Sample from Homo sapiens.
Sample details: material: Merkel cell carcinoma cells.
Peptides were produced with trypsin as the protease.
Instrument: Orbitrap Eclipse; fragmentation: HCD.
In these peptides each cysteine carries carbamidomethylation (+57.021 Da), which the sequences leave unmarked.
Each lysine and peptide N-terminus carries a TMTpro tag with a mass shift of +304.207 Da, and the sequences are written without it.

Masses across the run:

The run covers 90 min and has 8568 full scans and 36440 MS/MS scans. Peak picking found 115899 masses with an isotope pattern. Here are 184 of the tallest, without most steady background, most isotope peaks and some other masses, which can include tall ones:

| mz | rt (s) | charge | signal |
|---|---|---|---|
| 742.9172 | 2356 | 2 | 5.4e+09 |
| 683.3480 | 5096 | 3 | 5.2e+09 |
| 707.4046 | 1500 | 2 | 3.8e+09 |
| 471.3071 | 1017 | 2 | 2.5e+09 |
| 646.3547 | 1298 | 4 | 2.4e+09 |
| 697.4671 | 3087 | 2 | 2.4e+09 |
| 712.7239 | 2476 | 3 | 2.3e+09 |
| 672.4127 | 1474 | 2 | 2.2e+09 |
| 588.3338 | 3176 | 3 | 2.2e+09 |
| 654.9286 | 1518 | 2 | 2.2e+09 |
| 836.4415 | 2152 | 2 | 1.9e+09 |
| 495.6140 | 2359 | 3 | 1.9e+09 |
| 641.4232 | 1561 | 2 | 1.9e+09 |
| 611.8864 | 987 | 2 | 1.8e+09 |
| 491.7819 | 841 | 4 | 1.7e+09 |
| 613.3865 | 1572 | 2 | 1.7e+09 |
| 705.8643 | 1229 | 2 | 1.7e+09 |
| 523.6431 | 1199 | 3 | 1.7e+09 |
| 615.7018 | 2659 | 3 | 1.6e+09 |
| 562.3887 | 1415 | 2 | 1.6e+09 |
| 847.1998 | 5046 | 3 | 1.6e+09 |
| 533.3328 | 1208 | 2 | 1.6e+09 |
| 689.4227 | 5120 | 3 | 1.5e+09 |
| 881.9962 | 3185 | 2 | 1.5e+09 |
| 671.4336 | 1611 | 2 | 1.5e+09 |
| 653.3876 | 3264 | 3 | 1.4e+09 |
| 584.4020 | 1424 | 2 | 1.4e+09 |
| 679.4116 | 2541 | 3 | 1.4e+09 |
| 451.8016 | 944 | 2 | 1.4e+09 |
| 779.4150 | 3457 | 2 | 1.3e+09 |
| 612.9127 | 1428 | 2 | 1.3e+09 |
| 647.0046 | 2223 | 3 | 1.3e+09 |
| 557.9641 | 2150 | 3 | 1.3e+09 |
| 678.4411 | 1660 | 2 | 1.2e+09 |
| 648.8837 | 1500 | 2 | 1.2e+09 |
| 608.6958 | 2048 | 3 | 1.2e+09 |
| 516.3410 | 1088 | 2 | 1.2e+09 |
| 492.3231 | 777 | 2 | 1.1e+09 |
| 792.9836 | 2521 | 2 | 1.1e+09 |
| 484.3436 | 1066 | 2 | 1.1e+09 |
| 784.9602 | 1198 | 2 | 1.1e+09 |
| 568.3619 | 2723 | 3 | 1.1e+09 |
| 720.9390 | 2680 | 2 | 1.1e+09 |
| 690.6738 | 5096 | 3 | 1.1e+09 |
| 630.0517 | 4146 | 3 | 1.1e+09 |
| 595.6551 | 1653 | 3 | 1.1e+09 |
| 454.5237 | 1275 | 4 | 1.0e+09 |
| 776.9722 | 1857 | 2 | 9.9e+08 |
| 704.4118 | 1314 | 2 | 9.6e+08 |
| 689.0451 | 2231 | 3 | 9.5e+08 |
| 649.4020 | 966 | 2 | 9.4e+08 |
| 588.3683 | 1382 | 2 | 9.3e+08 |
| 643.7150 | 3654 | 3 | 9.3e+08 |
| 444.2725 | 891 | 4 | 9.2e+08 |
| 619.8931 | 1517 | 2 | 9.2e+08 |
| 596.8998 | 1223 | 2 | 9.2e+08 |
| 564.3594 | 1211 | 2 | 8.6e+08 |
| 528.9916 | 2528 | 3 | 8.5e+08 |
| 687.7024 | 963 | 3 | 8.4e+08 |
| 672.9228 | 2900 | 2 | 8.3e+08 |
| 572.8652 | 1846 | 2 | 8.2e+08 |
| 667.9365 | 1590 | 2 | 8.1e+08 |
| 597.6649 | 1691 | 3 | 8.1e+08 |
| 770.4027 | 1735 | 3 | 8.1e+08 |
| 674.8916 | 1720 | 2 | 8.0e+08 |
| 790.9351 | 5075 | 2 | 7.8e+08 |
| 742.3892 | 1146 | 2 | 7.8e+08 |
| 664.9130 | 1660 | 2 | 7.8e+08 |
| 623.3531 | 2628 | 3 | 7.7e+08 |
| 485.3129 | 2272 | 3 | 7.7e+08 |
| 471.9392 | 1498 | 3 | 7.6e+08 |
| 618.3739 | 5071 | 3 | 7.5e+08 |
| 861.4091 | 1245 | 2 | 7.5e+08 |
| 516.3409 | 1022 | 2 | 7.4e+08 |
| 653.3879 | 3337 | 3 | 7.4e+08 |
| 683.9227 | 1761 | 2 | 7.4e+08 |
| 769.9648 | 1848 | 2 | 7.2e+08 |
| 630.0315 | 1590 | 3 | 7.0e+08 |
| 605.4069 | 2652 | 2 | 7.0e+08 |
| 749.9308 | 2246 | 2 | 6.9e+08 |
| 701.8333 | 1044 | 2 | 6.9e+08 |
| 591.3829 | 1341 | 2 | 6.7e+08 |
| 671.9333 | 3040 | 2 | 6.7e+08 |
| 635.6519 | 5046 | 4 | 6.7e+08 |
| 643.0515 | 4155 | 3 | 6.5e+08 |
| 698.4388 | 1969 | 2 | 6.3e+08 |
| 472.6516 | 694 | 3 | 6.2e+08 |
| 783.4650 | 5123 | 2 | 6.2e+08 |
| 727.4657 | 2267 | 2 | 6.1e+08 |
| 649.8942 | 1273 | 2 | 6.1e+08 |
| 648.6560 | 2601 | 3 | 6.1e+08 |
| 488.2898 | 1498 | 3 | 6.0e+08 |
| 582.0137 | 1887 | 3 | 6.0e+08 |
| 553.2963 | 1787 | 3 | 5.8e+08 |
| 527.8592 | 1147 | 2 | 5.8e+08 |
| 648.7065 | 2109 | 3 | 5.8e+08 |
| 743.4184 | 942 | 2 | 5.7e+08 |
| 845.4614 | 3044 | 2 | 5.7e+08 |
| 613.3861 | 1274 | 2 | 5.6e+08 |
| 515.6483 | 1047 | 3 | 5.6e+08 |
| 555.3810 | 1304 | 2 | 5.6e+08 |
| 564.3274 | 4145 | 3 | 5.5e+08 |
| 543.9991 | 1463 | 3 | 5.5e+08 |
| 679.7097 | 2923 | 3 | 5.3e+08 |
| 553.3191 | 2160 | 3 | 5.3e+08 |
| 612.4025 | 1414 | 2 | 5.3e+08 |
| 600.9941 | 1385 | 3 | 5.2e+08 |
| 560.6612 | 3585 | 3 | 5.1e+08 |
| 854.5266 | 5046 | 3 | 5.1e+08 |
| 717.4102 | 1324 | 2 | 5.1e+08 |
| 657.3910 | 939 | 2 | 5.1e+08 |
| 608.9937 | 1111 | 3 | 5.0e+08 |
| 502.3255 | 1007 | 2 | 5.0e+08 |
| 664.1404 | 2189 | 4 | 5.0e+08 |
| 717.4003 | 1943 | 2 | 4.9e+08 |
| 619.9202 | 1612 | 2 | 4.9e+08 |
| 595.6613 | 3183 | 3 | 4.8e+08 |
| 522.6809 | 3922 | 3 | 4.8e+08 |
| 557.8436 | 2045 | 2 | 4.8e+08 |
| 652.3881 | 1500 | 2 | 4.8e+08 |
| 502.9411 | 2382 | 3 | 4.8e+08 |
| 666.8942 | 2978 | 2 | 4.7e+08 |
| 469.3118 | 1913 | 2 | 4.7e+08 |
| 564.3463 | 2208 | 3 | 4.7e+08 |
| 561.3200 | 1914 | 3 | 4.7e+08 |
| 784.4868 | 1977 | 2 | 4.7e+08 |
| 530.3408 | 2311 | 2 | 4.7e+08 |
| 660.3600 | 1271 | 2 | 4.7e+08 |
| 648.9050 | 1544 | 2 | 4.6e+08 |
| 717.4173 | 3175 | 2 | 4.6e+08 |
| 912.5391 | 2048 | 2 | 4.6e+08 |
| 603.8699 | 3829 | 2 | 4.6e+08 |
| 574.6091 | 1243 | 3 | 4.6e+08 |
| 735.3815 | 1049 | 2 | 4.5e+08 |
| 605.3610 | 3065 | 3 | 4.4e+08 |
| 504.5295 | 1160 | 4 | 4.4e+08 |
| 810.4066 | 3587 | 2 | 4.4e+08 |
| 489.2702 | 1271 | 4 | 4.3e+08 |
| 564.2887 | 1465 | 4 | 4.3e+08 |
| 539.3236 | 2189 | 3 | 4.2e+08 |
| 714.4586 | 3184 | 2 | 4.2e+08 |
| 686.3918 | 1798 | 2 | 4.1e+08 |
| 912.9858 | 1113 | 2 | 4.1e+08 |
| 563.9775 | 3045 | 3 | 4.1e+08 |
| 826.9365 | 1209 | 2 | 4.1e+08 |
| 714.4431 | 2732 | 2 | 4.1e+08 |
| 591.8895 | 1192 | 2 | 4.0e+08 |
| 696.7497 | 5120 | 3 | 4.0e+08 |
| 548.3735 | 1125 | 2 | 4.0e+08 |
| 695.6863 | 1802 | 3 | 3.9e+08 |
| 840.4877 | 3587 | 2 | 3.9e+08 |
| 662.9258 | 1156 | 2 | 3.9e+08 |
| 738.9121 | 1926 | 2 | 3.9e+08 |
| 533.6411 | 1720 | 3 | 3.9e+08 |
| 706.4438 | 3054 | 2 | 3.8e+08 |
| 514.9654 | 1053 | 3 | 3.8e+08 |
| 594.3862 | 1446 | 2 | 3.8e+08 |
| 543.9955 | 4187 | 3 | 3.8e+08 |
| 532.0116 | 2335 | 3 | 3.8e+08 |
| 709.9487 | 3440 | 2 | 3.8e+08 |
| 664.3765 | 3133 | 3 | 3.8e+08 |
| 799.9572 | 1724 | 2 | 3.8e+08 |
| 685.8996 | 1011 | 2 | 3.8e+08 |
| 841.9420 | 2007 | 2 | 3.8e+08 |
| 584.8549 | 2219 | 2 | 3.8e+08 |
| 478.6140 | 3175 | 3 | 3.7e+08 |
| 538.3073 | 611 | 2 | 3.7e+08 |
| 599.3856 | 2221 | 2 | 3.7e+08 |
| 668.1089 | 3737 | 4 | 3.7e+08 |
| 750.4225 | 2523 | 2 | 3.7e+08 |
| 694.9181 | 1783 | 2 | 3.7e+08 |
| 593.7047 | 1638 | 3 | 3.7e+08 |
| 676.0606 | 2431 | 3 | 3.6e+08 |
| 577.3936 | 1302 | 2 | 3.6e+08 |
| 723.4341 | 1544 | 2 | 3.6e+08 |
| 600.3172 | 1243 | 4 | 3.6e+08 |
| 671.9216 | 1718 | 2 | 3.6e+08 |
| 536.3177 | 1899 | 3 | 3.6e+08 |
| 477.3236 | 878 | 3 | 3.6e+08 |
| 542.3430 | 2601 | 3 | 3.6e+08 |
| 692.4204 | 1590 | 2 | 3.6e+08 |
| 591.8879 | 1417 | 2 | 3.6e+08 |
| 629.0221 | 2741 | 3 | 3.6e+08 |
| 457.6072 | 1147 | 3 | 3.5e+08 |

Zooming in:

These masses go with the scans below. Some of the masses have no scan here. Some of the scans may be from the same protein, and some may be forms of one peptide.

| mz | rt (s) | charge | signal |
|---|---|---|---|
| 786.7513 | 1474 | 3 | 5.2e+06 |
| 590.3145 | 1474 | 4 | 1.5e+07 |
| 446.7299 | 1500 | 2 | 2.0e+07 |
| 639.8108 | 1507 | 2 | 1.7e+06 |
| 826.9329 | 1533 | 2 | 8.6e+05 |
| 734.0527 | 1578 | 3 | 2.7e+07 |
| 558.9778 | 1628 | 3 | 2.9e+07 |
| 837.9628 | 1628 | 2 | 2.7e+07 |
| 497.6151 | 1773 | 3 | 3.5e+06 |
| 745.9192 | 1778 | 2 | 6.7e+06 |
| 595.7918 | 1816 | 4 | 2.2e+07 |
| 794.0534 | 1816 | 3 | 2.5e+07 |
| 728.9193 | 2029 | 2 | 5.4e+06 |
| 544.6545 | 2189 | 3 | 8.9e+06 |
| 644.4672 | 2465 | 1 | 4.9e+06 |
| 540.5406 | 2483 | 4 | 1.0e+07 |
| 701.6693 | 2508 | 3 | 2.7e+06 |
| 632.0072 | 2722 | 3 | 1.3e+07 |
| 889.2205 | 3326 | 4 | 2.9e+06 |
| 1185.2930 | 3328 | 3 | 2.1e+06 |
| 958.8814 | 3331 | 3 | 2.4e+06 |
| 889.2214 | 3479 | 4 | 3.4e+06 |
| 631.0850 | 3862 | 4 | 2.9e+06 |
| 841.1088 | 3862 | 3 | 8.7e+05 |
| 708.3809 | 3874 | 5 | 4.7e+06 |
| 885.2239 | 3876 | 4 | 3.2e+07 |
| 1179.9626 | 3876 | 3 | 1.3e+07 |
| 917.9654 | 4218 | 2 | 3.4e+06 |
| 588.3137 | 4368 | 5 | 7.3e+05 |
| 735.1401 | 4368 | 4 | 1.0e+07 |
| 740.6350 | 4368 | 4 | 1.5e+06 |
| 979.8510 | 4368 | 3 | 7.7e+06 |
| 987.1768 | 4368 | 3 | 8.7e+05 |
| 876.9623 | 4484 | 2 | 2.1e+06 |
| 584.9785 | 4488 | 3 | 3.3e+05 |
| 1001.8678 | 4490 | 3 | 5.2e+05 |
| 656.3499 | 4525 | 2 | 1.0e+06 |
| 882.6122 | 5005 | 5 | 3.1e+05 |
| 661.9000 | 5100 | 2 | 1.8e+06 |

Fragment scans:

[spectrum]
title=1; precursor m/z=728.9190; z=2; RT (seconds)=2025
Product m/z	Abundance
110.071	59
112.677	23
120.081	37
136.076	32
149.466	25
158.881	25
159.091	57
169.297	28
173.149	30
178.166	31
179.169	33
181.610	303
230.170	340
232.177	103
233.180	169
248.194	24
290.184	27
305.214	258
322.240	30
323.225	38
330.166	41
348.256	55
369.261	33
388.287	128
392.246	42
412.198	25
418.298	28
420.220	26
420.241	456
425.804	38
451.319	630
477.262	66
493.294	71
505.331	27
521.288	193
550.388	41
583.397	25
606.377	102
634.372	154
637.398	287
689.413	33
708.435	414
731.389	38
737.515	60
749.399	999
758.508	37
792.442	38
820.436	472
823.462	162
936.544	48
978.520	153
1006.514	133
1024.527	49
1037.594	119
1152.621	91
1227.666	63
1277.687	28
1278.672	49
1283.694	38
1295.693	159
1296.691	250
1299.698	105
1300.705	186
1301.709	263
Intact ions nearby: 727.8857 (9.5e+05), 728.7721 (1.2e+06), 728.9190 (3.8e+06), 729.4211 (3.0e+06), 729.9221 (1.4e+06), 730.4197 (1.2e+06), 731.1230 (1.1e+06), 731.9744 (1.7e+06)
Fragment annotation: 451.319 = y1 +K, 637.398 = y2 +W, 708.435 = y3 +A, 823.462 = y4 +D, 936.544 = y5 +L, 1037.594 = y6 +T, 420.241 = b1 +D, 521.288 = b2 +T, 634.372 = b3 +L, 749.399 = b4 +D, 820.436 = b5 +A, 1006.514 = b6 +W, 731.389 = b4-H2O, 392.246 = a1, 493.294 = a2, 606.377 = a3, 792.442 = a5, 978.520 = a6, 330.166 = int. TLD, 159.091 = imm(W), 305.214 = whole tag
Candidate: DTLDAWK - confident
From: DnaJ homolog subfamily C member 13 (DNAJC13, O75165)

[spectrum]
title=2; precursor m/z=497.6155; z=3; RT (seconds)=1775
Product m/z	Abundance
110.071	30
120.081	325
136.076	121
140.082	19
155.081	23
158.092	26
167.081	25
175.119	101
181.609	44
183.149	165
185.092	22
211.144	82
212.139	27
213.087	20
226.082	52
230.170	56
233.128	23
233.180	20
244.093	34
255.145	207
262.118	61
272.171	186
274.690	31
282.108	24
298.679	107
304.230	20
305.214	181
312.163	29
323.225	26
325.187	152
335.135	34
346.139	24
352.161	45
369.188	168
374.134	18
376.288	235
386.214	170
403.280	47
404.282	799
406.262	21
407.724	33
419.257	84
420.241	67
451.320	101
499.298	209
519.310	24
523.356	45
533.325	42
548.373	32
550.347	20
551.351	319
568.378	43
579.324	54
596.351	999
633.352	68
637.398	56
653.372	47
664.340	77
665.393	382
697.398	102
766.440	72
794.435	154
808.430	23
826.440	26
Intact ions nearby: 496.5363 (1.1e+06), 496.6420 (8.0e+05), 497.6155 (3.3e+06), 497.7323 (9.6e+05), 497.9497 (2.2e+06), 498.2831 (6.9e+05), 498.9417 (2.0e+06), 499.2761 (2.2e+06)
Fragment annotation: 175.119 = y1 +R, 272.171 = y2 +P, 386.214 = y3 +N, 499.298 = y4 +I, 596.351 = y5 +P, 298.679 = y5^2, 697.398 = y6 +T, 826.440 = y7 +E, 404.282 = b1 +V, 551.351 = b2 +F, 665.393 = b3 +N, 794.435 = b4 +E, 158.092 = y1-NH3, 255.145 = y2-NH3, 369.188 = y3-NH3, 579.324 = y5-NH3, 808.430 = y7-H2O, 376.288 = a1, 523.356 = a2, 637.398 = a3, 766.440 = a4, 183.149 = int. PI-CO, 211.144 = int. PI, 226.082 = int. NE-H2O, 244.093 = int. NE, 262.118 = int. FN, 325.187 = int. PIN, 120.081 = imm(F), 305.214 = whole tag
Candidate: VFNETPINPR - confident
From: Coatomer subunit gamma-1 (COPG1, Q9Y678)

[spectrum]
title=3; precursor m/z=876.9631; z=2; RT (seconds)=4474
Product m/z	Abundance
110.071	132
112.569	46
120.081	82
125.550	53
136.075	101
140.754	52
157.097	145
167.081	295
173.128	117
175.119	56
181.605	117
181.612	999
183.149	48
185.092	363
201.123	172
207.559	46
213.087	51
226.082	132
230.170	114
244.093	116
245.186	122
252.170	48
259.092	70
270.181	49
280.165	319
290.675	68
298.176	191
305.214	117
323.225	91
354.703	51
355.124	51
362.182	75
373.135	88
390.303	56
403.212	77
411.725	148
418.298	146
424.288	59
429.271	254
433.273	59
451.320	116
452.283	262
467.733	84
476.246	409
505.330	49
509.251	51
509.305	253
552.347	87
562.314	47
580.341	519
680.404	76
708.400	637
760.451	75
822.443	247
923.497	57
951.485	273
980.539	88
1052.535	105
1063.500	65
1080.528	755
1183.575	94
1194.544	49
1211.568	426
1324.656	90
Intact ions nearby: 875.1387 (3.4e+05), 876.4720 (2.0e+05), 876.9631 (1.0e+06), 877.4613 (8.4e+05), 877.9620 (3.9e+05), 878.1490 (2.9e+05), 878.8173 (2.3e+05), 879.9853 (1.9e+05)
Fragment annotation: 245.186 = y2 +IL, 429.271 = y4 +PS, 452.283 = b1 +F, 509.305 = b2 +G, 580.341 = b3 +A, 708.400 = b4 +Q, 822.443 = b5 +N, 951.485 = b6 +E, 1080.528 = b7 +E, 1211.568 = b8 +M, 1324.656 = b9 +L, 1063.500 = b7-NH3, 1194.544 = b8-NH3, 424.288 = a1, 552.347 = a3, 680.404 = a4, 1052.535 = a7, 1183.575 = a8, 157.097 = int. PS-CO, 167.081 = int. PS-H2O, 173.128 = int. SI-CO, 185.092 = int. PS, 201.123 = int. SI, 226.082 = int. NE-H2O, 244.093 = int. NE, 259.092 = int. EE, 280.165 = int. LPS-H2O, 298.176 = int. LPS, 355.124 = int. NEE-H2O, 373.135 = int. NEE, 120.081 = imm(F), 305.214 = whole tag
Candidate: FGAQNEEMLPSIL - confident
From: Coatomer subunit gamma-1 (COPG1, Q9Y678)

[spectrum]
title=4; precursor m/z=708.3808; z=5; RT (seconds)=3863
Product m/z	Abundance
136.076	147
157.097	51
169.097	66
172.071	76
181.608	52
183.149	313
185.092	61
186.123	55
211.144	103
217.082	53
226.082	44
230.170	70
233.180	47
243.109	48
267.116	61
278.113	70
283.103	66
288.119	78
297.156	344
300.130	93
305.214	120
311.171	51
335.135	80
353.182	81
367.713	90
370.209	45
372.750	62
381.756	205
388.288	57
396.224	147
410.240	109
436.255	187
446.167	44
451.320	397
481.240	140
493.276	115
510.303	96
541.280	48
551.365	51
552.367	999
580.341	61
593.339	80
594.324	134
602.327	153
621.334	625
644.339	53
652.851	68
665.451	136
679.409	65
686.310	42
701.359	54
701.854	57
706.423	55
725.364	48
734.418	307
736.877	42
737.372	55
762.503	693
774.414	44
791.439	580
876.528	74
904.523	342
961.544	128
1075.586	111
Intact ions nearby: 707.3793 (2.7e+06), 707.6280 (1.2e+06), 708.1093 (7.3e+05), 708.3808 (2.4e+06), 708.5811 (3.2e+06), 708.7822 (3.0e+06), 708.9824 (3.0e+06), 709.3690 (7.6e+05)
Fragment annotation: 451.320 = y1 +K, 552.367 = y2 +T, 665.451 = y3 +I, 762.503 = y4 +P, 381.756 = y4^2, 436.255 = b1 +M, 493.276 = b2 +G, 621.334 = b3 +Q, 734.418 = b4 +L, 791.439 = b5 +G, 904.523 = b6 +L, 961.544 = b7 +G, 1075.586 = b8 +N, 372.750 = y4-H2O^2, 774.414 = b5-NH3, 593.339 = a3, 706.423 = a4, 876.528 = a6, 157.097 = int. PS-CO, 169.097 = int. PA, 172.071 = int. GN, 183.149 = int. PI-CO, 185.092 = int. PS, 211.144 = int. PI, 217.082 = int. TD, 243.109 = int. NQ, 278.113 = int. YN, 288.119 = int. TDA, 297.156 = int. PAQ, 300.130 = int. GNQ, 335.135 = int. YNG, 353.182 = int. PSPA, 396.224 = int. GQPI, 410.240 = int. PAQI, 481.240 = int. PSPAQ, 541.280 = int. PAQIM, 594.324 = int. PSPAQI, 136.076 = imm(Y), 305.214 = whole tag
Candidate: MGQLGLGNQTDAVPSPAQIMYNGQPITK - probable
From: Protein RCC2 (RCC2, Q9P258)

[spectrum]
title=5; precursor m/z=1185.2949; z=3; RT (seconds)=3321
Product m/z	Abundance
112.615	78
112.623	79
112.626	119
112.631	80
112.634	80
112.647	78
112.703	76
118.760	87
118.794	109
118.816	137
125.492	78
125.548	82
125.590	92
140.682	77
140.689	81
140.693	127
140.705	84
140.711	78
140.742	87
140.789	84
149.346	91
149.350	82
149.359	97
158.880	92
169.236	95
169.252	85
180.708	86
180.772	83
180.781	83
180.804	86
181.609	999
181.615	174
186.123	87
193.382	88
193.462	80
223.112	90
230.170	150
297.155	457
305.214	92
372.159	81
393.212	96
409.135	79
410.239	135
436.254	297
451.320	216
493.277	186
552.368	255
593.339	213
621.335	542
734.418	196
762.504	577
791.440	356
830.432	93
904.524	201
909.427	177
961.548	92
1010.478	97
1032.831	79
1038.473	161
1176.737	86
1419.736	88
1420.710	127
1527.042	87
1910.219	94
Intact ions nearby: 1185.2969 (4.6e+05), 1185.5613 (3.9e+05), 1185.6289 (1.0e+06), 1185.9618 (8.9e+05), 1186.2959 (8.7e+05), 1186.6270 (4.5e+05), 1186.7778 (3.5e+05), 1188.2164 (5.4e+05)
Compared with scan 4, the neutral mass is about 16.00 Da heavier. Shared peaks include scan 4's b3, b4, b5, b6, b7, y1, y2 and y4.
Fragment annotation: 451.320 = y1 +K, 552.368 = y2 +T, 762.504 = y4 +PI, 436.254 = b1 +M, 493.277 = b2 +G, 621.335 = b3 +Q, 734.418 = b4 +L, 791.440 = b5 +G, 904.524 = b6 +L, 961.548 = b7 +G, 593.339 = a3, 297.155 = int. PAQ, 410.239 = int. PAQI, 305.214 = whole tag
Candidate: MGQLGLGNQTDAVPSPAQIM(ox)YNGQPITK - probable
From: Protein RCC2 (RCC2, Q9P258)

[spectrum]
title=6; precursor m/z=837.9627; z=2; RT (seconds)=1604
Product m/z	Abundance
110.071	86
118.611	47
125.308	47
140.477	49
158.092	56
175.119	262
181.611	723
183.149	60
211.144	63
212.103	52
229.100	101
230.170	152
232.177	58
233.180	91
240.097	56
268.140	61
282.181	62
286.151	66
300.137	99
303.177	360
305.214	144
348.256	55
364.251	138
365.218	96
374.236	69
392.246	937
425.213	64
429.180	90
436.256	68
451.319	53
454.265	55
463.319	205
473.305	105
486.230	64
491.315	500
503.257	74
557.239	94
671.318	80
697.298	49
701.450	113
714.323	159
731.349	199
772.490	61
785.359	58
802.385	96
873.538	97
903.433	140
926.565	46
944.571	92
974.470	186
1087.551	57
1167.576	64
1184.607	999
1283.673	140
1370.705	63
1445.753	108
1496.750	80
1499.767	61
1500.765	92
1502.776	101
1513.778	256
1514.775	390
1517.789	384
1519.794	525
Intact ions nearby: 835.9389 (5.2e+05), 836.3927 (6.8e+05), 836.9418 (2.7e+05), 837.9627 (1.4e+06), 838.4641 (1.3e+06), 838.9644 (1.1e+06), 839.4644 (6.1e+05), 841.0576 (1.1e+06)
Fragment annotation: 175.119 = y1 +R, 303.177 = y2 +Q, 503.257 = y4 +AE, 731.349 = y6 +PM, 802.385 = y7 +A, 903.433 = y8 +T, 974.470 = y9 +A, 1087.551 = y10 +L, 1184.607 = y11 +P, 1283.673 = y12 +V, 392.246 = b1 +S, 491.315 = b2 +V, 701.450 = b4 +PL, 772.490 = b5 +A, 873.538 = b6 +T, 944.571 = b7 +A, 158.092 = y1-NH3, 286.151 = y2-NH3, 486.230 = y4-NH3, 714.323 = y6-NH3, 785.359 = y7-NH3, 1167.576 = y11-NH3, 473.305 = b2-H2O, 926.565 = b7-H2O, 364.251 = a1, 463.319 = a2, 183.149 = int. PL-CO, 211.144 = int. PL, 229.100 = int. PM, 282.181 = int. PLA, 300.137 = int. APM, 429.180 = int. PMAE, 454.265 = int. PLATA, 557.239 = int. PMAEQ, 305.214 = whole tag
Candidate: SVPLATAPMAEQR - confident
From: Coatomer subunit gamma-1 (COPG1, Q9Y678)

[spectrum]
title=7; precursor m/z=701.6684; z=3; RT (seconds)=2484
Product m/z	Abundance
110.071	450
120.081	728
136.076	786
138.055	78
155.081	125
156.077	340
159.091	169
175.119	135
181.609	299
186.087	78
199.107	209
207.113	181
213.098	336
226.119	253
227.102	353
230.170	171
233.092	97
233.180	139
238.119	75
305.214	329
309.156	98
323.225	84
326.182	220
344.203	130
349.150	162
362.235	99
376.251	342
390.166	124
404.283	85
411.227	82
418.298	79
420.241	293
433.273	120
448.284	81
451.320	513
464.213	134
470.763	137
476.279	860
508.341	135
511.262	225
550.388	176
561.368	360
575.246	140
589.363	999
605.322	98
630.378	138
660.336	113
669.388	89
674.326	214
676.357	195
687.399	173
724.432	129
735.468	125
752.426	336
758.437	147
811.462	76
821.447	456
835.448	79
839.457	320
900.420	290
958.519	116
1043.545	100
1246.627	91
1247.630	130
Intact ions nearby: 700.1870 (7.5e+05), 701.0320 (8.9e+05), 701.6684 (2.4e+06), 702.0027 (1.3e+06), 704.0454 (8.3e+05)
Fragment annotation: 156.077 = y1 +H, 213.098 = y2 +G, 326.182 = y3 +L, 511.262 = y5 +GQ, 674.326 = y6 +Y, 900.420 = y8 +PE, 362.235 = b1 +G, 476.279 = b2 +N, 589.363 = b3 +L, 752.426 = b4 +Y, 839.457 = b5 +S, 1043.545 = b7 +FG, 821.447 = b5-H2O, 448.284 = a2, 561.368 = a3, 724.432 = a4, 811.462 = a5, 186.087 = int. GQ, 199.107 = int. PE-CO, 227.102 = int. PE, 349.150 = int. YGQ, 390.166 = int. PEY, 575.246 = int. PEYGQ, 110.071 = imm(H), 120.081 = imm(F), 136.076 = imm(Y), 305.214 = whole tag
Candidate: GNLYSFGCPEYGQLGH - confident
From: Protein RCC2 (RCC2, Q9P258)

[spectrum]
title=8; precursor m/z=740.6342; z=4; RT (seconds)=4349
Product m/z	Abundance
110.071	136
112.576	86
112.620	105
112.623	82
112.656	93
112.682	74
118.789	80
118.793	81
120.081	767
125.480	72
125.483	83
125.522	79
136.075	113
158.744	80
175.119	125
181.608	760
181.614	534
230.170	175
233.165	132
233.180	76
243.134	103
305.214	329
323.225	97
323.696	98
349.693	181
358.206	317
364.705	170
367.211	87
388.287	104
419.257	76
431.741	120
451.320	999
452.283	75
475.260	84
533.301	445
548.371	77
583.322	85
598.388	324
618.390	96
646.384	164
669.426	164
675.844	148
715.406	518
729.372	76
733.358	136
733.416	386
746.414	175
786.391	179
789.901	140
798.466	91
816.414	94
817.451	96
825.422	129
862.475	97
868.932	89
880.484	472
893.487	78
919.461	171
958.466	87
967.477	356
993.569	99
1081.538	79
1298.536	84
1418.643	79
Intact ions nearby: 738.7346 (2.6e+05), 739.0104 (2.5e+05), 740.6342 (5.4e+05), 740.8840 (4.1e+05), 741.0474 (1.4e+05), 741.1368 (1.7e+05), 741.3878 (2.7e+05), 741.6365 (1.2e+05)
Fragment annotation: 451.320 = y1 +K, 598.388 = y2 +F, 669.426 = y3 +A, 798.466 = y4 +E, 733.358 = y10^2, 789.901 = y11^2 +L, 825.422 = y12^2 +A, 868.932 = y13^2 +S, 919.461 = y14^2 +T, 419.257 = b1 +N, 533.301 = b2 +N, 646.384 = b3 +L, 733.416 = b4 +S, 880.484 = b5 +F, 993.569 = b6 +I, 816.414 = y12-H2O^2, 715.406 = b4-H2O, 862.475 = b5-H2O, 618.390 = a3, 243.134 = int. IE, 120.081 = imm(F), 305.214 = whole tag
Candidate: NNLSFIETSALDSTNVEEAFK with a sodium ion in place of a proton (+21.982 Da) (unlocalised) - probable
From: Ras-related protein Rab-11B (RAB11B, Q15907)

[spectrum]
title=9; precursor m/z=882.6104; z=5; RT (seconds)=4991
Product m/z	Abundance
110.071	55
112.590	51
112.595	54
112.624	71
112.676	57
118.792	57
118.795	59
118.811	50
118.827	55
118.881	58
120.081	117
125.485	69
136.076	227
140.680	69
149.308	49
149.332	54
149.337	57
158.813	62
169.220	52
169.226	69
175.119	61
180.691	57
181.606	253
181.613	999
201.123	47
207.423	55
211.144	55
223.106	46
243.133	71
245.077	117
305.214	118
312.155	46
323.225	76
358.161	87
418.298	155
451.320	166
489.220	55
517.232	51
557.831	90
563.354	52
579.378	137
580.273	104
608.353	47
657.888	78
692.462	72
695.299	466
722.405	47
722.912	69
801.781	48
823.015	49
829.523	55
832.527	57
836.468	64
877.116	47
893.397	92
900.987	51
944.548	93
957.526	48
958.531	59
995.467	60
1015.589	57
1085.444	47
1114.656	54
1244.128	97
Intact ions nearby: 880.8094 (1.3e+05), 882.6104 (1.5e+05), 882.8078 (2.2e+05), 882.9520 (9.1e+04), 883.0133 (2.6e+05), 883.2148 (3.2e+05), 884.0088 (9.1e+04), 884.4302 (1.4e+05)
Fragment annotation: 451.320 = y1 +K, 579.378 = y2 +Q, 692.462 = y3 +I, 829.523 = y4 +H, 944.548 = y5 +D, 1015.589 = y6 +A, 1114.656 = y7 +V, 557.831 = y7^2, 608.353 = y8^2 +T, 657.888 = y9^2 +V, 722.405 = y10^2 +E, 836.468 = y12^2 +DL, 900.987 = y13^2 +E, 957.526 = y14^2 +L, 580.273 = b2 +DC, 695.299 = b3 +D, 893.397 = b5 +PT, 358.161 = int. LED, 110.071 = imm(H), 136.076 = imm(Y), 305.214 = whole tag, 722.912 = y10^2 iso1
Candidate: DCDPTTGETDDEGYEDEYVLEDLEVTVADHIQK - confident
From: Coatomer subunit gamma-1 (COPG1, Q9Y678)

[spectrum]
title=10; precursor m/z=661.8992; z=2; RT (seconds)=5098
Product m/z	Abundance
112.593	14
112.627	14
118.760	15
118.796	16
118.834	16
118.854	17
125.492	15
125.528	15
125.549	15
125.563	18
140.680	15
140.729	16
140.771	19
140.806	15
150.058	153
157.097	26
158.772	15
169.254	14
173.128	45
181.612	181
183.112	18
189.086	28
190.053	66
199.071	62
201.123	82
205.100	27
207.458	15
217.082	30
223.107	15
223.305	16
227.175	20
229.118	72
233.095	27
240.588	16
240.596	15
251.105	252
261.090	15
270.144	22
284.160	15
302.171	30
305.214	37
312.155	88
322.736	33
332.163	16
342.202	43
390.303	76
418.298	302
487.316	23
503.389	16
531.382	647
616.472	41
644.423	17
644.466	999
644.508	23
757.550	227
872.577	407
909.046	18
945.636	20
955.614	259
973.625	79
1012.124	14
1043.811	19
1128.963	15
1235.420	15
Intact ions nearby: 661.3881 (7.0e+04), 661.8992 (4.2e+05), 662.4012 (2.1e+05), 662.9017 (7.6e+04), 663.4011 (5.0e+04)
Fragment annotation: 150.058 = y1 +M, 251.105 = y2 +T, 418.298 = b1 +L, 531.382 = b2 +L, 644.466 = b3 +L, 757.550 = b4 +L, 872.577 = b5 +D, 973.625 = b6 +T, 233.095 = y2-H2O, 332.163 = y3-H2O, 955.614 = b6-H2O, 390.303 = a1, 503.389 = a2, 616.472 = a3, 945.636 = a6, 173.128 = int. TV-CO, 183.112 = int. TV-H2O, 189.086 = int. DT-CO, 199.071 = int. DT-H2O, 201.123 = int. TV, 217.082 = int. DT, 227.175 = int. LL, 229.118 = int. LD, 284.160 = int. TVT-H2O, 302.171 = int. TVT, 342.202 = int. LLD, 305.214 = whole tag
Candidate: LLLLDTVTM - confident
From: Coatomer subunit gamma-1 (COPG1, Q9Y678)

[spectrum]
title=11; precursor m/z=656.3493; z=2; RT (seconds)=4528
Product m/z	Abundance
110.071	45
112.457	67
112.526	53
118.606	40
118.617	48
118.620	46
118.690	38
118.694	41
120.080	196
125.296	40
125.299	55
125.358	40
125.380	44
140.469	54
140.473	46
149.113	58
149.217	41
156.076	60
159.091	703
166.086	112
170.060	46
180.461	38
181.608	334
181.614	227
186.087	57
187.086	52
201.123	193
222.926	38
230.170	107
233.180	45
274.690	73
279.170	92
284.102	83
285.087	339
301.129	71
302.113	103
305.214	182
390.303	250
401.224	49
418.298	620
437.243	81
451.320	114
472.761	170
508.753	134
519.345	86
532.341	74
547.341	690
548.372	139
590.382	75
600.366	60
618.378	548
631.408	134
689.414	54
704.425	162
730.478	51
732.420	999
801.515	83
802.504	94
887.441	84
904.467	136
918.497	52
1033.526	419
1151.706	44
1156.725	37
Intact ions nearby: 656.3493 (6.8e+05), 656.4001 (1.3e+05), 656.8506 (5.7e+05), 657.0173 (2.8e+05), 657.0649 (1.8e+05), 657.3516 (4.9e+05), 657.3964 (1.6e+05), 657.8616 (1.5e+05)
Fragment annotation: 166.086 = y1 +F, 279.170 = y2 +L, 418.298 = b1 +I, 547.341 = b2 +E, 618.378 = b3 +A, 732.420 = b4 +N, 918.497 = b5 +W, 1033.526 = b6 +D, 600.366 = b3-H2O, 390.303 = a1, 519.345 = a2, 590.382 = a3, 704.425 = a4, 186.087 = int. AN, 301.129 = int. NW, 302.113 = int. WD, 120.080 = imm(F), 159.091 = imm(W), 305.214 = whole tag
Candidate: IEANWDLF - confident
From: DnaJ homolog subfamily C member 13 (DNAJC13, O75165)

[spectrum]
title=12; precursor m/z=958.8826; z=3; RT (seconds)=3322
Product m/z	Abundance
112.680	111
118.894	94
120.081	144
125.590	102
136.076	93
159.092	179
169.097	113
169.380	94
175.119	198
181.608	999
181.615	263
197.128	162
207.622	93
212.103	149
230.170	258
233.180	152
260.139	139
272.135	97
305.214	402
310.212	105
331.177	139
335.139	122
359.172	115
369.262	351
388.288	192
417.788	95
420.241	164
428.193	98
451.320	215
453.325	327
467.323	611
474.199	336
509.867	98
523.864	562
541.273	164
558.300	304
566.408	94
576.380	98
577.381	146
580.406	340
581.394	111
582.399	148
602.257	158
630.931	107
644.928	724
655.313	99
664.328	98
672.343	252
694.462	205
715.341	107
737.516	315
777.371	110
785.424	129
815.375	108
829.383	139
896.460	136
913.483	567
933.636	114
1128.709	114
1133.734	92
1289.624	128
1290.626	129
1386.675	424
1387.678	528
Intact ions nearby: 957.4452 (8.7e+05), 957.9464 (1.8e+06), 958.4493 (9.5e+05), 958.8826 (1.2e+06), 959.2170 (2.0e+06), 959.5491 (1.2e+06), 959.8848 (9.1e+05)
Fragment annotation: 175.119 = y1 +R, 558.300 = y5, 672.343 = y6 +N, 785.424 = y7 +I, 913.483 = y8 +Q, 1289.624 = y12, 1386.675 = y13 +P, 737.516 = b1 +K, 369.262 = b1^2, 417.788 = b2^2 +P, 933.636 = b3 +V, 467.323 = b3^2, 523.864 = b4^2 +I, 580.406 = b5^2 +L, 644.928 = b6^2 +E, 694.462 = b7^2 +V, 272.135 = y2-NH3, 541.273 = y5-NH3, 655.313 = y6-NH3, 896.460 = y8-NH3, 169.097 = int. PA, 197.128 = int. PV, 212.103 = int. NP, 310.212 = int. PVI, 359.172 = int. PGGF, 474.199 = int. PGGFD, 602.257 = int. PGGFDQ, 120.081 = imm(F), 305.214 = whole tag, 1290.626 = y12 iso1, 1387.678 = y13 iso1
Candidate: KPVILEVTPGGFDQINPATNR - confident
From: DnaJ homolog subfamily C member 13 (DNAJC13, O75165)

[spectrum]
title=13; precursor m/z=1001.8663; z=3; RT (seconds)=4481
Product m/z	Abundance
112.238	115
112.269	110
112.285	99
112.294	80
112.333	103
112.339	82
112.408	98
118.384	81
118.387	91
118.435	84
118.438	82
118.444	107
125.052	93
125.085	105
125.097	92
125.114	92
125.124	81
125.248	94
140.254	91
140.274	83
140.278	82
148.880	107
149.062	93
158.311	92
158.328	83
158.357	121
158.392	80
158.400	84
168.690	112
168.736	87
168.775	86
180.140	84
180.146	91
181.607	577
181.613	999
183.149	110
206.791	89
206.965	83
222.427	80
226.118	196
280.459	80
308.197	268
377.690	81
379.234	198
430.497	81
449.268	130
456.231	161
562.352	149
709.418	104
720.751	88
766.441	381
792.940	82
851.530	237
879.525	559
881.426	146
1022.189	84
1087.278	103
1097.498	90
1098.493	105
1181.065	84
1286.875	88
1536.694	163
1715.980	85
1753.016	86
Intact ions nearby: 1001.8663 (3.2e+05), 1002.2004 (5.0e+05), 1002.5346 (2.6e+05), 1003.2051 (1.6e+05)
Fragment annotation: 456.231 = y4, 881.426 = y8, 1097.498 = y10 +ES, 1536.694 = y14, 449.268 = b2 +SG, 562.352 = b3 +L, 709.418 = b4 +F, 766.441 = b5 +G, 879.525 = b6 +L, 851.530 = a6, 308.197 = int. LPP, 379.234 = int. PPLA, 1098.493 = y10 iso1
Candidate: SGLFGLPPLAPLPQVDESPVNDSHGR - probable
From: PWWP domain-containing protein 2B (PWWP2B, Q6NUJ5)

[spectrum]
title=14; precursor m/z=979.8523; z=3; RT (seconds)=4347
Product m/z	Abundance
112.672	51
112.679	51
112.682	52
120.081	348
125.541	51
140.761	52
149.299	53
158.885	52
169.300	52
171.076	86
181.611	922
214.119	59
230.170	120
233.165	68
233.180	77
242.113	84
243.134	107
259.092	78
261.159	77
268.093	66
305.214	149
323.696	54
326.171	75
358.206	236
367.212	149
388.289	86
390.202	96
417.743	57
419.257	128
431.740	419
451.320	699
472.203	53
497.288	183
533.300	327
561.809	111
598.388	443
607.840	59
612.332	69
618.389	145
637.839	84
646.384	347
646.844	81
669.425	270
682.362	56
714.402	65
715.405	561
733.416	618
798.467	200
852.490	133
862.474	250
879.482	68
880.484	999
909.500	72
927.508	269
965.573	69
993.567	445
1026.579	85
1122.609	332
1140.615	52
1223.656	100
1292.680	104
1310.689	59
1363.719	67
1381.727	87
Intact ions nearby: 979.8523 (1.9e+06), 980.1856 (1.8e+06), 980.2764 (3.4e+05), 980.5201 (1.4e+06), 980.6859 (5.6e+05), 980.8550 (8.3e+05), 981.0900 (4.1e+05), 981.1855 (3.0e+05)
Compared with scan 8, this peptide measures about 21.97 Da lighter. Recurring here: that scan's b3, b4, b5, b6, y1, y2, y3 and y4.
Fragment annotation: 451.320 = y1 +K, 598.388 = y2 +F, 669.425 = y3 +A, 798.467 = y4 +E, 927.508 = y5 +E, 1026.579 = y6 +V, 1140.615 = y7 +N, 419.257 = b1 +N, 533.300 = b2 +N, 646.384 = b3 +L, 733.416 = b4 +S, 880.484 = b5 +F, 993.567 = b6 +I, 1122.609 = b7 +E, 1223.656 = b8 +T, 1310.689 = b9 +S, 1381.727 = b10 +A, 909.500 = y5-H2O, 561.809 = y7-H2O^2, 612.332 = y8-H2O^2, 715.405 = b4-H2O, 862.474 = b5-H2O, 1292.680 = b9-H2O, 1363.719 = b10-H2O, 618.389 = a3, 852.490 = a5, 965.573 = a6, 214.119 = int. NV, 233.165 = int. FI-CO, 243.134 = int. IE, 259.092 = int. EE, 261.159 = int. FI, 390.202 = int. FIE, 472.203 = int. NVEE, 120.081 = imm(F), 305.214 = whole tag
Candidate: NNLSFIETSALDSTNVEEAFK - confident
From: Ras-related protein Rab-11B (RAB11B, Q15907)

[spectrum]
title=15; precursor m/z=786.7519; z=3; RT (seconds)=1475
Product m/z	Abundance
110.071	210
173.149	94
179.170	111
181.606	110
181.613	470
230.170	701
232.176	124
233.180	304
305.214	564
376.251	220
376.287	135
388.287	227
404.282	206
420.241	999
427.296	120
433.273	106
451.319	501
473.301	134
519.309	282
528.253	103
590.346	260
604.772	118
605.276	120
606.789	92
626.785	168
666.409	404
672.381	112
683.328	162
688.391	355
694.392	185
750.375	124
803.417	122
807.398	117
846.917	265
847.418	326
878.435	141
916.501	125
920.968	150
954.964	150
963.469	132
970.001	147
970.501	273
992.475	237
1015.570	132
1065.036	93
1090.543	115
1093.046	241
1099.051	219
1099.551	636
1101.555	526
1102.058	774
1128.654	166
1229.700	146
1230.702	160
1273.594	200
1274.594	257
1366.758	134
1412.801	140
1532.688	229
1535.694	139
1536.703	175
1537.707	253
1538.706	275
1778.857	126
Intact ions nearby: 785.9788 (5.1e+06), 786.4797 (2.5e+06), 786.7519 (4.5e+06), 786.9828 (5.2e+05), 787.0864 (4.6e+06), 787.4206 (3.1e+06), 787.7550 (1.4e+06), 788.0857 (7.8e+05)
Fragment annotation: 451.319 = y1 +K, 666.409 = y3 +SQ, 803.417 = y4 +D(na), 916.501 = y5 +L, 1015.570 = y6 +V, 1128.654 = y7 +L, 1229.700 = y8 +T, 1366.758 = y9 +H, 970.001 = y15^2, 420.241 = b1 +D, 519.309 = b2 +V, 590.346 = b3 +A, 750.375 = b4 +C, 807.398 = b5 +G, 878.435 = b6 +A, 992.475 = b7 +N, 846.917 = b13^2, 606.789 = b9-H2O^2, 110.071 = imm(H), 305.214 = whole tag, 847.418 = b13^2 iso1, 970.501 = y15^2 iso1, 1230.702 = y8 iso1
Candidate: DVACGANHTLVLDSQK and a sodium ion in place of a proton (+21.982 Da), position not fixed by the fragments - probable
From: Protein RCC2 (RCC2, Q9P258)

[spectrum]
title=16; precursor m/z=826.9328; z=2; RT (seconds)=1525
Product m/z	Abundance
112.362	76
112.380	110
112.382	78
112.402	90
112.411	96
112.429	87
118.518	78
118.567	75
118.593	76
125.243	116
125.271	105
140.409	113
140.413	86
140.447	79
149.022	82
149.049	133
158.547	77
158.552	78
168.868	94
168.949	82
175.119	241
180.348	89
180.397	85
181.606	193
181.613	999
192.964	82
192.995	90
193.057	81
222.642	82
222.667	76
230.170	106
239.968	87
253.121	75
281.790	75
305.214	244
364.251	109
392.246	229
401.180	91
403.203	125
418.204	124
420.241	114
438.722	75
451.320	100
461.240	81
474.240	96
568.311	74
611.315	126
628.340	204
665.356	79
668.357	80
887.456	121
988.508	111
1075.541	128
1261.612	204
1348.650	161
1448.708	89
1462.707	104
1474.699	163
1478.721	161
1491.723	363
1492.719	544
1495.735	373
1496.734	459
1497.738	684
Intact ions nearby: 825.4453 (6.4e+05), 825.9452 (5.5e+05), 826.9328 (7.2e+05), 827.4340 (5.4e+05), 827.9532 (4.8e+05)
Fragment annotation: 175.119 = y1 +R, 418.204 = y4 +GGE, 628.340 = y6 +PL, 887.456 = y9 +ATS, 988.508 = y10 +T, 1075.541 = y11 +S, 1261.612 = y12 +W, 392.246 = b1 +S, 665.356 = b3 +WS, 401.180 = y4-NH3, 611.315 = y6-NH3, 364.251 = a1, 305.214 = whole tag
Candidate: SWSTATSPLGGER - confident
From: LIM and calponin homology domains-containing protein 1 (LIMCH1, Q9UPQ0)

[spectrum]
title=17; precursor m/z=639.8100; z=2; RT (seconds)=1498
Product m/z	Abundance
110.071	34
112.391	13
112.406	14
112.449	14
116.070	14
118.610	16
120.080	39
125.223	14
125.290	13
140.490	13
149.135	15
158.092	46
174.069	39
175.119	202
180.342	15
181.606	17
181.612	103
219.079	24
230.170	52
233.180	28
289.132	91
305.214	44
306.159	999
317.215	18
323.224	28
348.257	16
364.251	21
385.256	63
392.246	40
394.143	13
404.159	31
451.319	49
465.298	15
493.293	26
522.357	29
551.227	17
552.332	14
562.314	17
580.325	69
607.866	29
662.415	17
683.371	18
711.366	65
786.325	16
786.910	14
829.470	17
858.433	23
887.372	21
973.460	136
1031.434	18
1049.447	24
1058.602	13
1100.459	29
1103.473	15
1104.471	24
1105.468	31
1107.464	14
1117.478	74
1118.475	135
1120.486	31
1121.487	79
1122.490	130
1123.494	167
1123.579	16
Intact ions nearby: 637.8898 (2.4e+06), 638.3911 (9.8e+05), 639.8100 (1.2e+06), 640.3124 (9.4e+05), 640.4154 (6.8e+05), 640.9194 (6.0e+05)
Fragment annotation: 175.119 = y1 +R, 306.159 = y2 +M, 786.325 = y6, 887.372 = y7 +T, 392.246 = b1 +S, 493.293 = b2 +T, 580.325 = b3 +S, 711.366 = b4 +M, 858.433 = b5 +F, 973.460 = b6 +D, 158.092 = y1-NH3, 289.132 = y2-NH3, 404.159 = y3-NH3, 551.227 = y4-NH3, 562.314 = b3-H2O, 364.251 = a1, 465.298 = a2, 552.332 = a3, 683.371 = a4, 219.079 = int. SM, 394.143 = int. MFD, 120.080 = imm(F), 305.214 = whole tag
Candidate: STSMFDMR - confident
From: LIM and calponin homology domains-containing protein 1 (LIMCH1, Q9UPQ0)

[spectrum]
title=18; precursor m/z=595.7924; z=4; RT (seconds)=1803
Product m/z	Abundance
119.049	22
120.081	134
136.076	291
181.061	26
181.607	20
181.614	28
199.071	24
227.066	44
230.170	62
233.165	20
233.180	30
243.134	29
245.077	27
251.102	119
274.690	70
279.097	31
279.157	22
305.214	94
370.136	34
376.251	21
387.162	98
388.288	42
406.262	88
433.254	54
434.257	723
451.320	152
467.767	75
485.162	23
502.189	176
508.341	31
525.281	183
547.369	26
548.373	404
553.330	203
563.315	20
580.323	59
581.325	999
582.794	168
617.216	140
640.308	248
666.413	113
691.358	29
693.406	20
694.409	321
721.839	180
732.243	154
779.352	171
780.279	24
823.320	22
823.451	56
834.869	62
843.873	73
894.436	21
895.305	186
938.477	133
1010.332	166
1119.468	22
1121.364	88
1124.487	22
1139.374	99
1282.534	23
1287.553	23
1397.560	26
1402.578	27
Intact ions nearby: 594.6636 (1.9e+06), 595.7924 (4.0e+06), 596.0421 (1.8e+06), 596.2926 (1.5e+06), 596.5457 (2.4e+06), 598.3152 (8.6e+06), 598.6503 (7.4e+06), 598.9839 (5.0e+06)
Fragment annotation: 451.320 = y1 +K, 548.373 = y2 +P, 274.690 = y2^2, 467.767 = y5^2 +RDD, 525.281 = y6^2 +D, 582.794 = y7^2 +D, 640.308 = y8^2 +D, 721.839 = y9^2 +Y, 779.352 = y10^2 +D, 843.873 = y11^2 +E, 434.257 = b1 +E, 581.325 = b2 +F, 694.409 = b3 +L, 823.451 = b4 +E, 938.477 = b5 +D, 834.869 = y11-H2O^2, 563.315 = b2-H2O, 406.262 = a1, 553.330 = a2, 666.413 = a3, 227.066 = int. ED-H2O, 243.134 = int. LE, 245.077 = int. ED, 251.102 = int. DY-CO, 279.097 = int. DY, 387.162 = int. DDR, 502.189 = int. DDDR, 120.081 = imm(F), 136.076 = imm(Y), 305.214 = whole tag
Candidate: EFLEDYDDDRDDPK - confident
From: RNA-binding protein 25 (RBM25, P49756)

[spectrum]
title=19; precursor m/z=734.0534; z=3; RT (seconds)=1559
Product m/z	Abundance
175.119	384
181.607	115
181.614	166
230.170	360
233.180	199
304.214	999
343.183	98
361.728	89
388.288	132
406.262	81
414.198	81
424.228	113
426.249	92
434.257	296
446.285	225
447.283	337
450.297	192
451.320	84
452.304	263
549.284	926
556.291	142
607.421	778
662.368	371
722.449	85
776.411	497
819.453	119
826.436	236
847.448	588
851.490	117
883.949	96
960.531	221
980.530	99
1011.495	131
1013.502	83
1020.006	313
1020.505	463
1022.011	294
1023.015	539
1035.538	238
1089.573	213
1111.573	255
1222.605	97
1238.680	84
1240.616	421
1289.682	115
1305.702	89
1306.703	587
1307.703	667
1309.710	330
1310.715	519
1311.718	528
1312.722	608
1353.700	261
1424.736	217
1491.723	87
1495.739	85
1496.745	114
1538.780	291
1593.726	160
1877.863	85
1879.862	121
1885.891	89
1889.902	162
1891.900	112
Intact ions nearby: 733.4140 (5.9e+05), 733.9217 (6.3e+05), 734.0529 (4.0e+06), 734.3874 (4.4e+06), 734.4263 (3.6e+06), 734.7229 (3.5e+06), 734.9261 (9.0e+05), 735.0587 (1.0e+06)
Fragment annotation: 175.119 = y1 +R, 607.421 = y2 +K, 304.214 = y2^2, 722.449 = y3 +D, 361.728 = y3^2, 851.490 = y4 +E, 426.249 = y4^2, 980.530 = y5 +E, 1111.573 = y6 +M, 556.291 = y6^2, 1240.616 = y7 +E, 1353.700 = y8 +I, 1424.736 = y9 +A, 1538.780 = y10 +N, 826.436 = y11^2 +I, 883.949 = y12^2 +D, 434.257 = b1 +E, 549.284 = b2 +D, 662.368 = b3 +I, 776.411 = b4 +N, 847.448 = b5 +A, 960.531 = b6 +I, 1089.573 = b7 +E, 1593.726 = b11, 1222.605 = y7-H2O, 406.262 = a1, 819.453 = a5, 414.198 = int. DINA
Candidate: EDINAIEMEEDKR - confident
From: RNA-binding protein 25 (RBM25, P49756)

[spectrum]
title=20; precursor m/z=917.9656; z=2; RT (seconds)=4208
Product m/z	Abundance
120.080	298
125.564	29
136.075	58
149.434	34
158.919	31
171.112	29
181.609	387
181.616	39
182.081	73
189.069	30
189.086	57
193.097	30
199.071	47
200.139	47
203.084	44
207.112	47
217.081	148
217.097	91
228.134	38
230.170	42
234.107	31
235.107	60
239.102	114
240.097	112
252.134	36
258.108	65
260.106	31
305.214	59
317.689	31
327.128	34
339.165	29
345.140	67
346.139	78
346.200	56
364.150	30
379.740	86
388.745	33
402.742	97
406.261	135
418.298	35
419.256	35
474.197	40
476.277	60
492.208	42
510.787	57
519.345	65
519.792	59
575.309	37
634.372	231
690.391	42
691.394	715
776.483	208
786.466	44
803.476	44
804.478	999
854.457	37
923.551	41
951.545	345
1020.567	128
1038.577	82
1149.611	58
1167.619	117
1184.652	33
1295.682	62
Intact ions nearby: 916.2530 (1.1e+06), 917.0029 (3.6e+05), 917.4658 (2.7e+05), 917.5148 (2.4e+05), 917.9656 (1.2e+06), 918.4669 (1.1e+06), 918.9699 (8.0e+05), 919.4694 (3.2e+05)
Fragment annotation: 182.081 = y1 +Y, 239.102 = y2 +G, 406.261 = b1 +T, 519.345 = b2 +L, 634.372 = b3 +D, 691.394 = b4 +G, 804.478 = b5 +I, 951.545 = b6 +F, 1038.577 = b7 +S, 1167.619 = b8 +E, 1295.682 = b9 +Q, 786.466 = b5-H2O, 1020.567 = b7-H2O, 1149.611 = b8-H2O, 776.483 = a5, 923.551 = a6, 171.112 = int. GI, 189.069 = int. MG, 189.086 = int. SE-CO, 199.071 = int. SE-H2O, 200.139 = int. QV-CO, 203.084 = int. AM, 207.112 = int. FS-CO, 217.081 = int. SE, 217.097 = int. FS-H2O, 228.134 = int. QV, 235.107 = int. FS, 240.097 = int. EQ-H2O, 258.108 = int. EQ, 260.106 = int. AMG, 327.128 = int. SEQ-H2O, 345.140 = int. SEQ, 346.139 = int. FSE-H2O, 364.150 = int. FSE, 492.208 = int. FSEQ, 120.080 = imm(F), 136.075 = imm(Y), 305.214 = whole tag
Candidate: TLDGIFSEQVAMGY - confident
From: Protein RCC2 (RCC2, Q9P258)

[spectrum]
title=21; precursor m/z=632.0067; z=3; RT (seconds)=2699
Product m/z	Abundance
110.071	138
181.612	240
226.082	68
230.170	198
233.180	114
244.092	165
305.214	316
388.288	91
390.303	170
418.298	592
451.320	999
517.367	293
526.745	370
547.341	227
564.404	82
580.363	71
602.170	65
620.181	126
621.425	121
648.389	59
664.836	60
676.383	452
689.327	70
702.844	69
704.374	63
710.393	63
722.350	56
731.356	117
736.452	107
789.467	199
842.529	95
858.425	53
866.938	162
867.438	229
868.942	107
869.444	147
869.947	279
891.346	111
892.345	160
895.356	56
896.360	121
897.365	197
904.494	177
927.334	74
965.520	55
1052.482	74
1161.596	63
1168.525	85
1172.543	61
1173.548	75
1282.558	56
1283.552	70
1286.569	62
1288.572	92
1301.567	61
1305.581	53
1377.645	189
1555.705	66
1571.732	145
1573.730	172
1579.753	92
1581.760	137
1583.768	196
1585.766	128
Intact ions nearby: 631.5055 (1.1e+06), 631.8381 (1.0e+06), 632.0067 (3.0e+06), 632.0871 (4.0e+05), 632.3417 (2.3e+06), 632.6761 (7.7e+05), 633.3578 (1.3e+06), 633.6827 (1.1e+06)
Fragment annotation: no ion series assigned
Candidate: unidentified

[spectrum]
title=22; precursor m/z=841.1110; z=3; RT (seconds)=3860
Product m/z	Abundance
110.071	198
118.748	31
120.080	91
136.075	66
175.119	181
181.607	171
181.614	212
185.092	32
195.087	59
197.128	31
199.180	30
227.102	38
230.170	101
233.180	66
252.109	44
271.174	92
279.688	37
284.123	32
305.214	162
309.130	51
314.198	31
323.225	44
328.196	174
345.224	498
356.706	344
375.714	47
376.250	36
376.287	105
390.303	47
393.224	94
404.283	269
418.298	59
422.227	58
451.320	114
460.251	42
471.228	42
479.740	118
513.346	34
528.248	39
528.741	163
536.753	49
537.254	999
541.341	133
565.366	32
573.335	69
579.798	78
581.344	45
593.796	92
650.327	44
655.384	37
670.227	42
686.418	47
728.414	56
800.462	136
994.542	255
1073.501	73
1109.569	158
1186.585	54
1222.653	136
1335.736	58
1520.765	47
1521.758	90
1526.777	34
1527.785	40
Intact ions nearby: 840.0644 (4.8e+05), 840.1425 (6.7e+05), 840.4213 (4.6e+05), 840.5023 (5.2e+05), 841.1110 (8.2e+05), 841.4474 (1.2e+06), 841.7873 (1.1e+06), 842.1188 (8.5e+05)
Fragment annotation: 175.119 = y1 +R, 345.224 = y3 +GL, 460.251 = y4 +D, 573.335 = y5 +L, 686.418 = y6 +I, 800.462 = y7 +N, 994.542 = y9 +GH, 1109.569 = y10 +D, 1222.653 = y11 +L, 1335.736 = y12 +I, 404.283 = b1 +V, 541.341 = b2 +H, 271.174 = b2^2, 655.384 = b3 +N, 328.196 = b3^2, 356.706 = b4^2 +G, 422.227 = b5^2 +M, 479.740 = b6^2 +D, 1073.501 = b7 +D, 537.254 = b7^2, 1186.585 = b8 +L, 593.796 = b8^2, 1527.785 = b11 +ILD, 471.228 = b6-NH3^2, 528.248 = b7-H2O^2, 528.741 = b7-NH3^2, 376.287 = a1, 513.346 = a2, 195.087 = int. GH, 252.109 = int. HN, 309.130 = int. HNG, 110.071 = imm(H), 305.214 = whole tag
Candidate: VHNGMDDLILDGHNILDGLR - confident
From: Golgi SNAP receptor complex member 2 (GOSR2, O14653)

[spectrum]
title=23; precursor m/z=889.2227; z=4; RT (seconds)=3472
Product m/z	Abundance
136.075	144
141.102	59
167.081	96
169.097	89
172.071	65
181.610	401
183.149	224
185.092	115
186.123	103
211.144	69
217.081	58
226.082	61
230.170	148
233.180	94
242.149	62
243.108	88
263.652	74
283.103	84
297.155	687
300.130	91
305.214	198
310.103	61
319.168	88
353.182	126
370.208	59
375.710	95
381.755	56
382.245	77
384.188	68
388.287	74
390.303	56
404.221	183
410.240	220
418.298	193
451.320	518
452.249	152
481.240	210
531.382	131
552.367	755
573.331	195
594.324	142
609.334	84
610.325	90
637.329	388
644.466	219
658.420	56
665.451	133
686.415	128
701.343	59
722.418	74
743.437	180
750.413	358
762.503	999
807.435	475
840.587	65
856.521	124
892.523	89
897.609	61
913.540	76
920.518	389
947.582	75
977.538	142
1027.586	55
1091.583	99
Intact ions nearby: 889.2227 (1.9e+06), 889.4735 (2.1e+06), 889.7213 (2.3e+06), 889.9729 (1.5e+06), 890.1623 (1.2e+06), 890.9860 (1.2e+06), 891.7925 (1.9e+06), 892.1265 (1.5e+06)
Same neutral mass as scan 5, at another charge, but 3 min later. A modification may sit on another residue here, which would move the fragments between the two sites. The peaks in common include scan 5's y1, y2 and y4.
Fragment annotation: 451.320 = y1 +K, 552.367 = y2 +T, 665.451 = y3 +I, 762.503 = y4 +P, 381.755 = y4^2, 947.582 = y6 +GQ, 452.249 = b1 +M(ox), 637.329 = b3 +GQ, 750.413 = b4 +L, 807.435 = b5 +G, 920.518 = b6 +L, 977.538 = b7 +G, 1091.583 = b8 +N, 573.331 = b3-CH4SO, 686.415 = b4-CH4SO, 743.437 = b5-CH4SO, 856.521 = b6-CH4SO, 913.540 = b7-CH4SO, 1027.586 = b8-CH4SO, 609.334 = a3, 722.418 = a4, 892.523 = a6, 141.102 = int. PA-CO, 167.081 = int. PS-H2O, 169.097 = int. PA, 172.071 = int. GN, 183.149 = int. PI-CO, 185.092 = int. PS, 211.144 = int. PI, 217.081 = int. TD, 242.149 = int. QL, 243.108 = int. NQ, 297.155 = int. PAQ, 300.130 = int. GNQ, 353.182 = int. PSPA, 384.188 = int. SPAQ, 410.240 = int. PAQI, 481.240 = int. PSPAQ, 594.324 = int. PSPAQI, 136.075 = imm(Y), 305.214 = whole tag
Candidate: M(ox)GQLGLGNQTDAVPSPAQIMYNGQPITK - probable
From: Protein RCC2 (RCC2, Q9P258)

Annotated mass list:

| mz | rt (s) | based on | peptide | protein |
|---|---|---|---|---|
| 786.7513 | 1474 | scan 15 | DVACGANHTLVLDSQK with a sodium ion in place of a proton (+21.982 Da) (unlocalised) | RCC2 |
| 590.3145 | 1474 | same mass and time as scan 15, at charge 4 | DVACGANHTLVLDSQK + a sodium ion in place of a proton (+21.982 Da) (site open) | RCC2 |
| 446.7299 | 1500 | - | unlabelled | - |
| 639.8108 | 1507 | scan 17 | STSMFDMR | LIMCH1 |
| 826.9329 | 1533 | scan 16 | SWSTATSPLGGER | LIMCH1 |
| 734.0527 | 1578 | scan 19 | EDINAIEMEEDKR | RBM25 |
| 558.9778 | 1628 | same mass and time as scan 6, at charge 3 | SVPLATAPMAEQR | COPG1 |
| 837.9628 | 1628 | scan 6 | SVPLATAPMAEQR | COPG1 |
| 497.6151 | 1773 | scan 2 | VFNETPINPR | COPG1 |
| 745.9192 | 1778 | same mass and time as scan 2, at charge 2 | VFNETPINPR | COPG1 |
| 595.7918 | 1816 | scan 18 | EFLEDYDDDRDDPK | RBM25 |
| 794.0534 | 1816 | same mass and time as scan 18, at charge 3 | EFLEDYDDDRDDPK | RBM25 |
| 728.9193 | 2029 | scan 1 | DTLDAWK | DNAJC13 |
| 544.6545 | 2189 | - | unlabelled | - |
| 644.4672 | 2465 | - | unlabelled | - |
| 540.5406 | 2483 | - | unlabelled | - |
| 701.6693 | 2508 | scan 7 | GNLYSFGCPEYGQLGH | RCC2 |
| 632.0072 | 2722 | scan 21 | unlabelled | - |
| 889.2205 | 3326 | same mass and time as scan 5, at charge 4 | MGQLGLGNQTDAVPSPAQIM(ox)YNGQPITK | RCC2 |
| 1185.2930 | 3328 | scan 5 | MGQLGLGNQTDAVPSPAQIM(ox)YNGQPITK | RCC2 |
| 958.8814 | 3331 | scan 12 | KPVILEVTPGGFDQINPATNR | DNAJC13 |
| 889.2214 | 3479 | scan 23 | M(ox)GQLGLGNQTDAVPSPAQIMYNGQPITK | RCC2 |
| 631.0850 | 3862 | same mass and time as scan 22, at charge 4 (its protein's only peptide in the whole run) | VHNGMDDLILDGHNILDGLR | GOSR2 (rests on one peptide) |
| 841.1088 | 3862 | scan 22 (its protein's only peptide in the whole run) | VHNGMDDLILDGHNILDGLR | GOSR2 (rests on one peptide) |
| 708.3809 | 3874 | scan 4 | MGQLGLGNQTDAVPSPAQIMYNGQPITK | RCC2 |
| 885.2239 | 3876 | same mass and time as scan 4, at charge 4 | MGQLGLGNQTDAVPSPAQIMYNGQPITK | RCC2 |
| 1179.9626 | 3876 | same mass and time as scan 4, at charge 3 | MGQLGLGNQTDAVPSPAQIMYNGQPITK | RCC2 |
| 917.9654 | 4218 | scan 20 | TLDGIFSEQVAMGY | RCC2 |
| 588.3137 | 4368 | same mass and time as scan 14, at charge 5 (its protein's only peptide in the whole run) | NNLSFIETSALDSTNVEEAFK | RAB11B (rests on one peptide) |
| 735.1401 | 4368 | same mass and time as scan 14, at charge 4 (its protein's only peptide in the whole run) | NNLSFIETSALDSTNVEEAFK | RAB11B (rests on one peptide) |
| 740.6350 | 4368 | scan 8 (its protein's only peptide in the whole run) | NNLSFIETSALDSTNVEEAFK + a sodium ion in place of a proton (+21.982 Da) (site open) | RAB11B (rests on one peptide) |
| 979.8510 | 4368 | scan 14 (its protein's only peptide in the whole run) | NNLSFIETSALDSTNVEEAFK | RAB11B (rests on one peptide) |
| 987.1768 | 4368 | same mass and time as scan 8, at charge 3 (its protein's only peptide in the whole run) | NNLSFIETSALDSTNVEEAFK with a sodium ion in place of a proton (+21.982 Da) (unlocalised) | RAB11B (rests on one peptide) |
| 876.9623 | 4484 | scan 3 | FGAQNEEMLPSIL | COPG1 |
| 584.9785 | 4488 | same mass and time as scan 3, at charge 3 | FGAQNEEMLPSIL | COPG1 |
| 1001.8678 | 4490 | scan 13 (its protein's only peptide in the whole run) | SGLFGLPPLAPLPQVDESPVNDSHGR | PWWP2B (rests on one peptide) |
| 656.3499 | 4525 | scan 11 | IEANWDLF | DNAJC13 |
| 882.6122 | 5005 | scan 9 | DCDPTTGETDDEGYEDEYVLEDLEVTVADHIQK | COPG1 |
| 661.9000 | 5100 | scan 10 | LLLLDTVTM | COPG1 |

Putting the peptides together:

- Scans 1, 11 and 12: 3 peptides of DnaJ homolog subfamily C member 13 (DNAJC13, O75165). These scans cover residues 126-146, 754-761 and 1281-1287 of its 2243 residues.
- Scans 2, 3, 6, 9 and 10: 5 peptides of Coatomer subunit gamma-1 (COPG1, Q9Y678). These scans cover residues 33-42, 498-510, 578-590, 734-766 and 846-854 of its 874 residues.
- Scans 4, 5, 7, 15, 20 and 23: 4 peptides of Protein RCC2 (RCC2, Q9P258). These scans cover residues 231-258, 273-288, 334-349 and 480-493 of its 522 residues.
- Scans 16 and 17: 2 peptides of LIM and calponin homology domains-containing protein 1 (LIMCH1, Q9UPQ0). These scans cover residues 297-309 and 325-332 of its 1083 residues.
- Scans 18 and 19: 2 peptides of RNA-binding protein 25 (RBM25, P49756). These scans cover residues 262-274 and 498-511 of its 843 residues.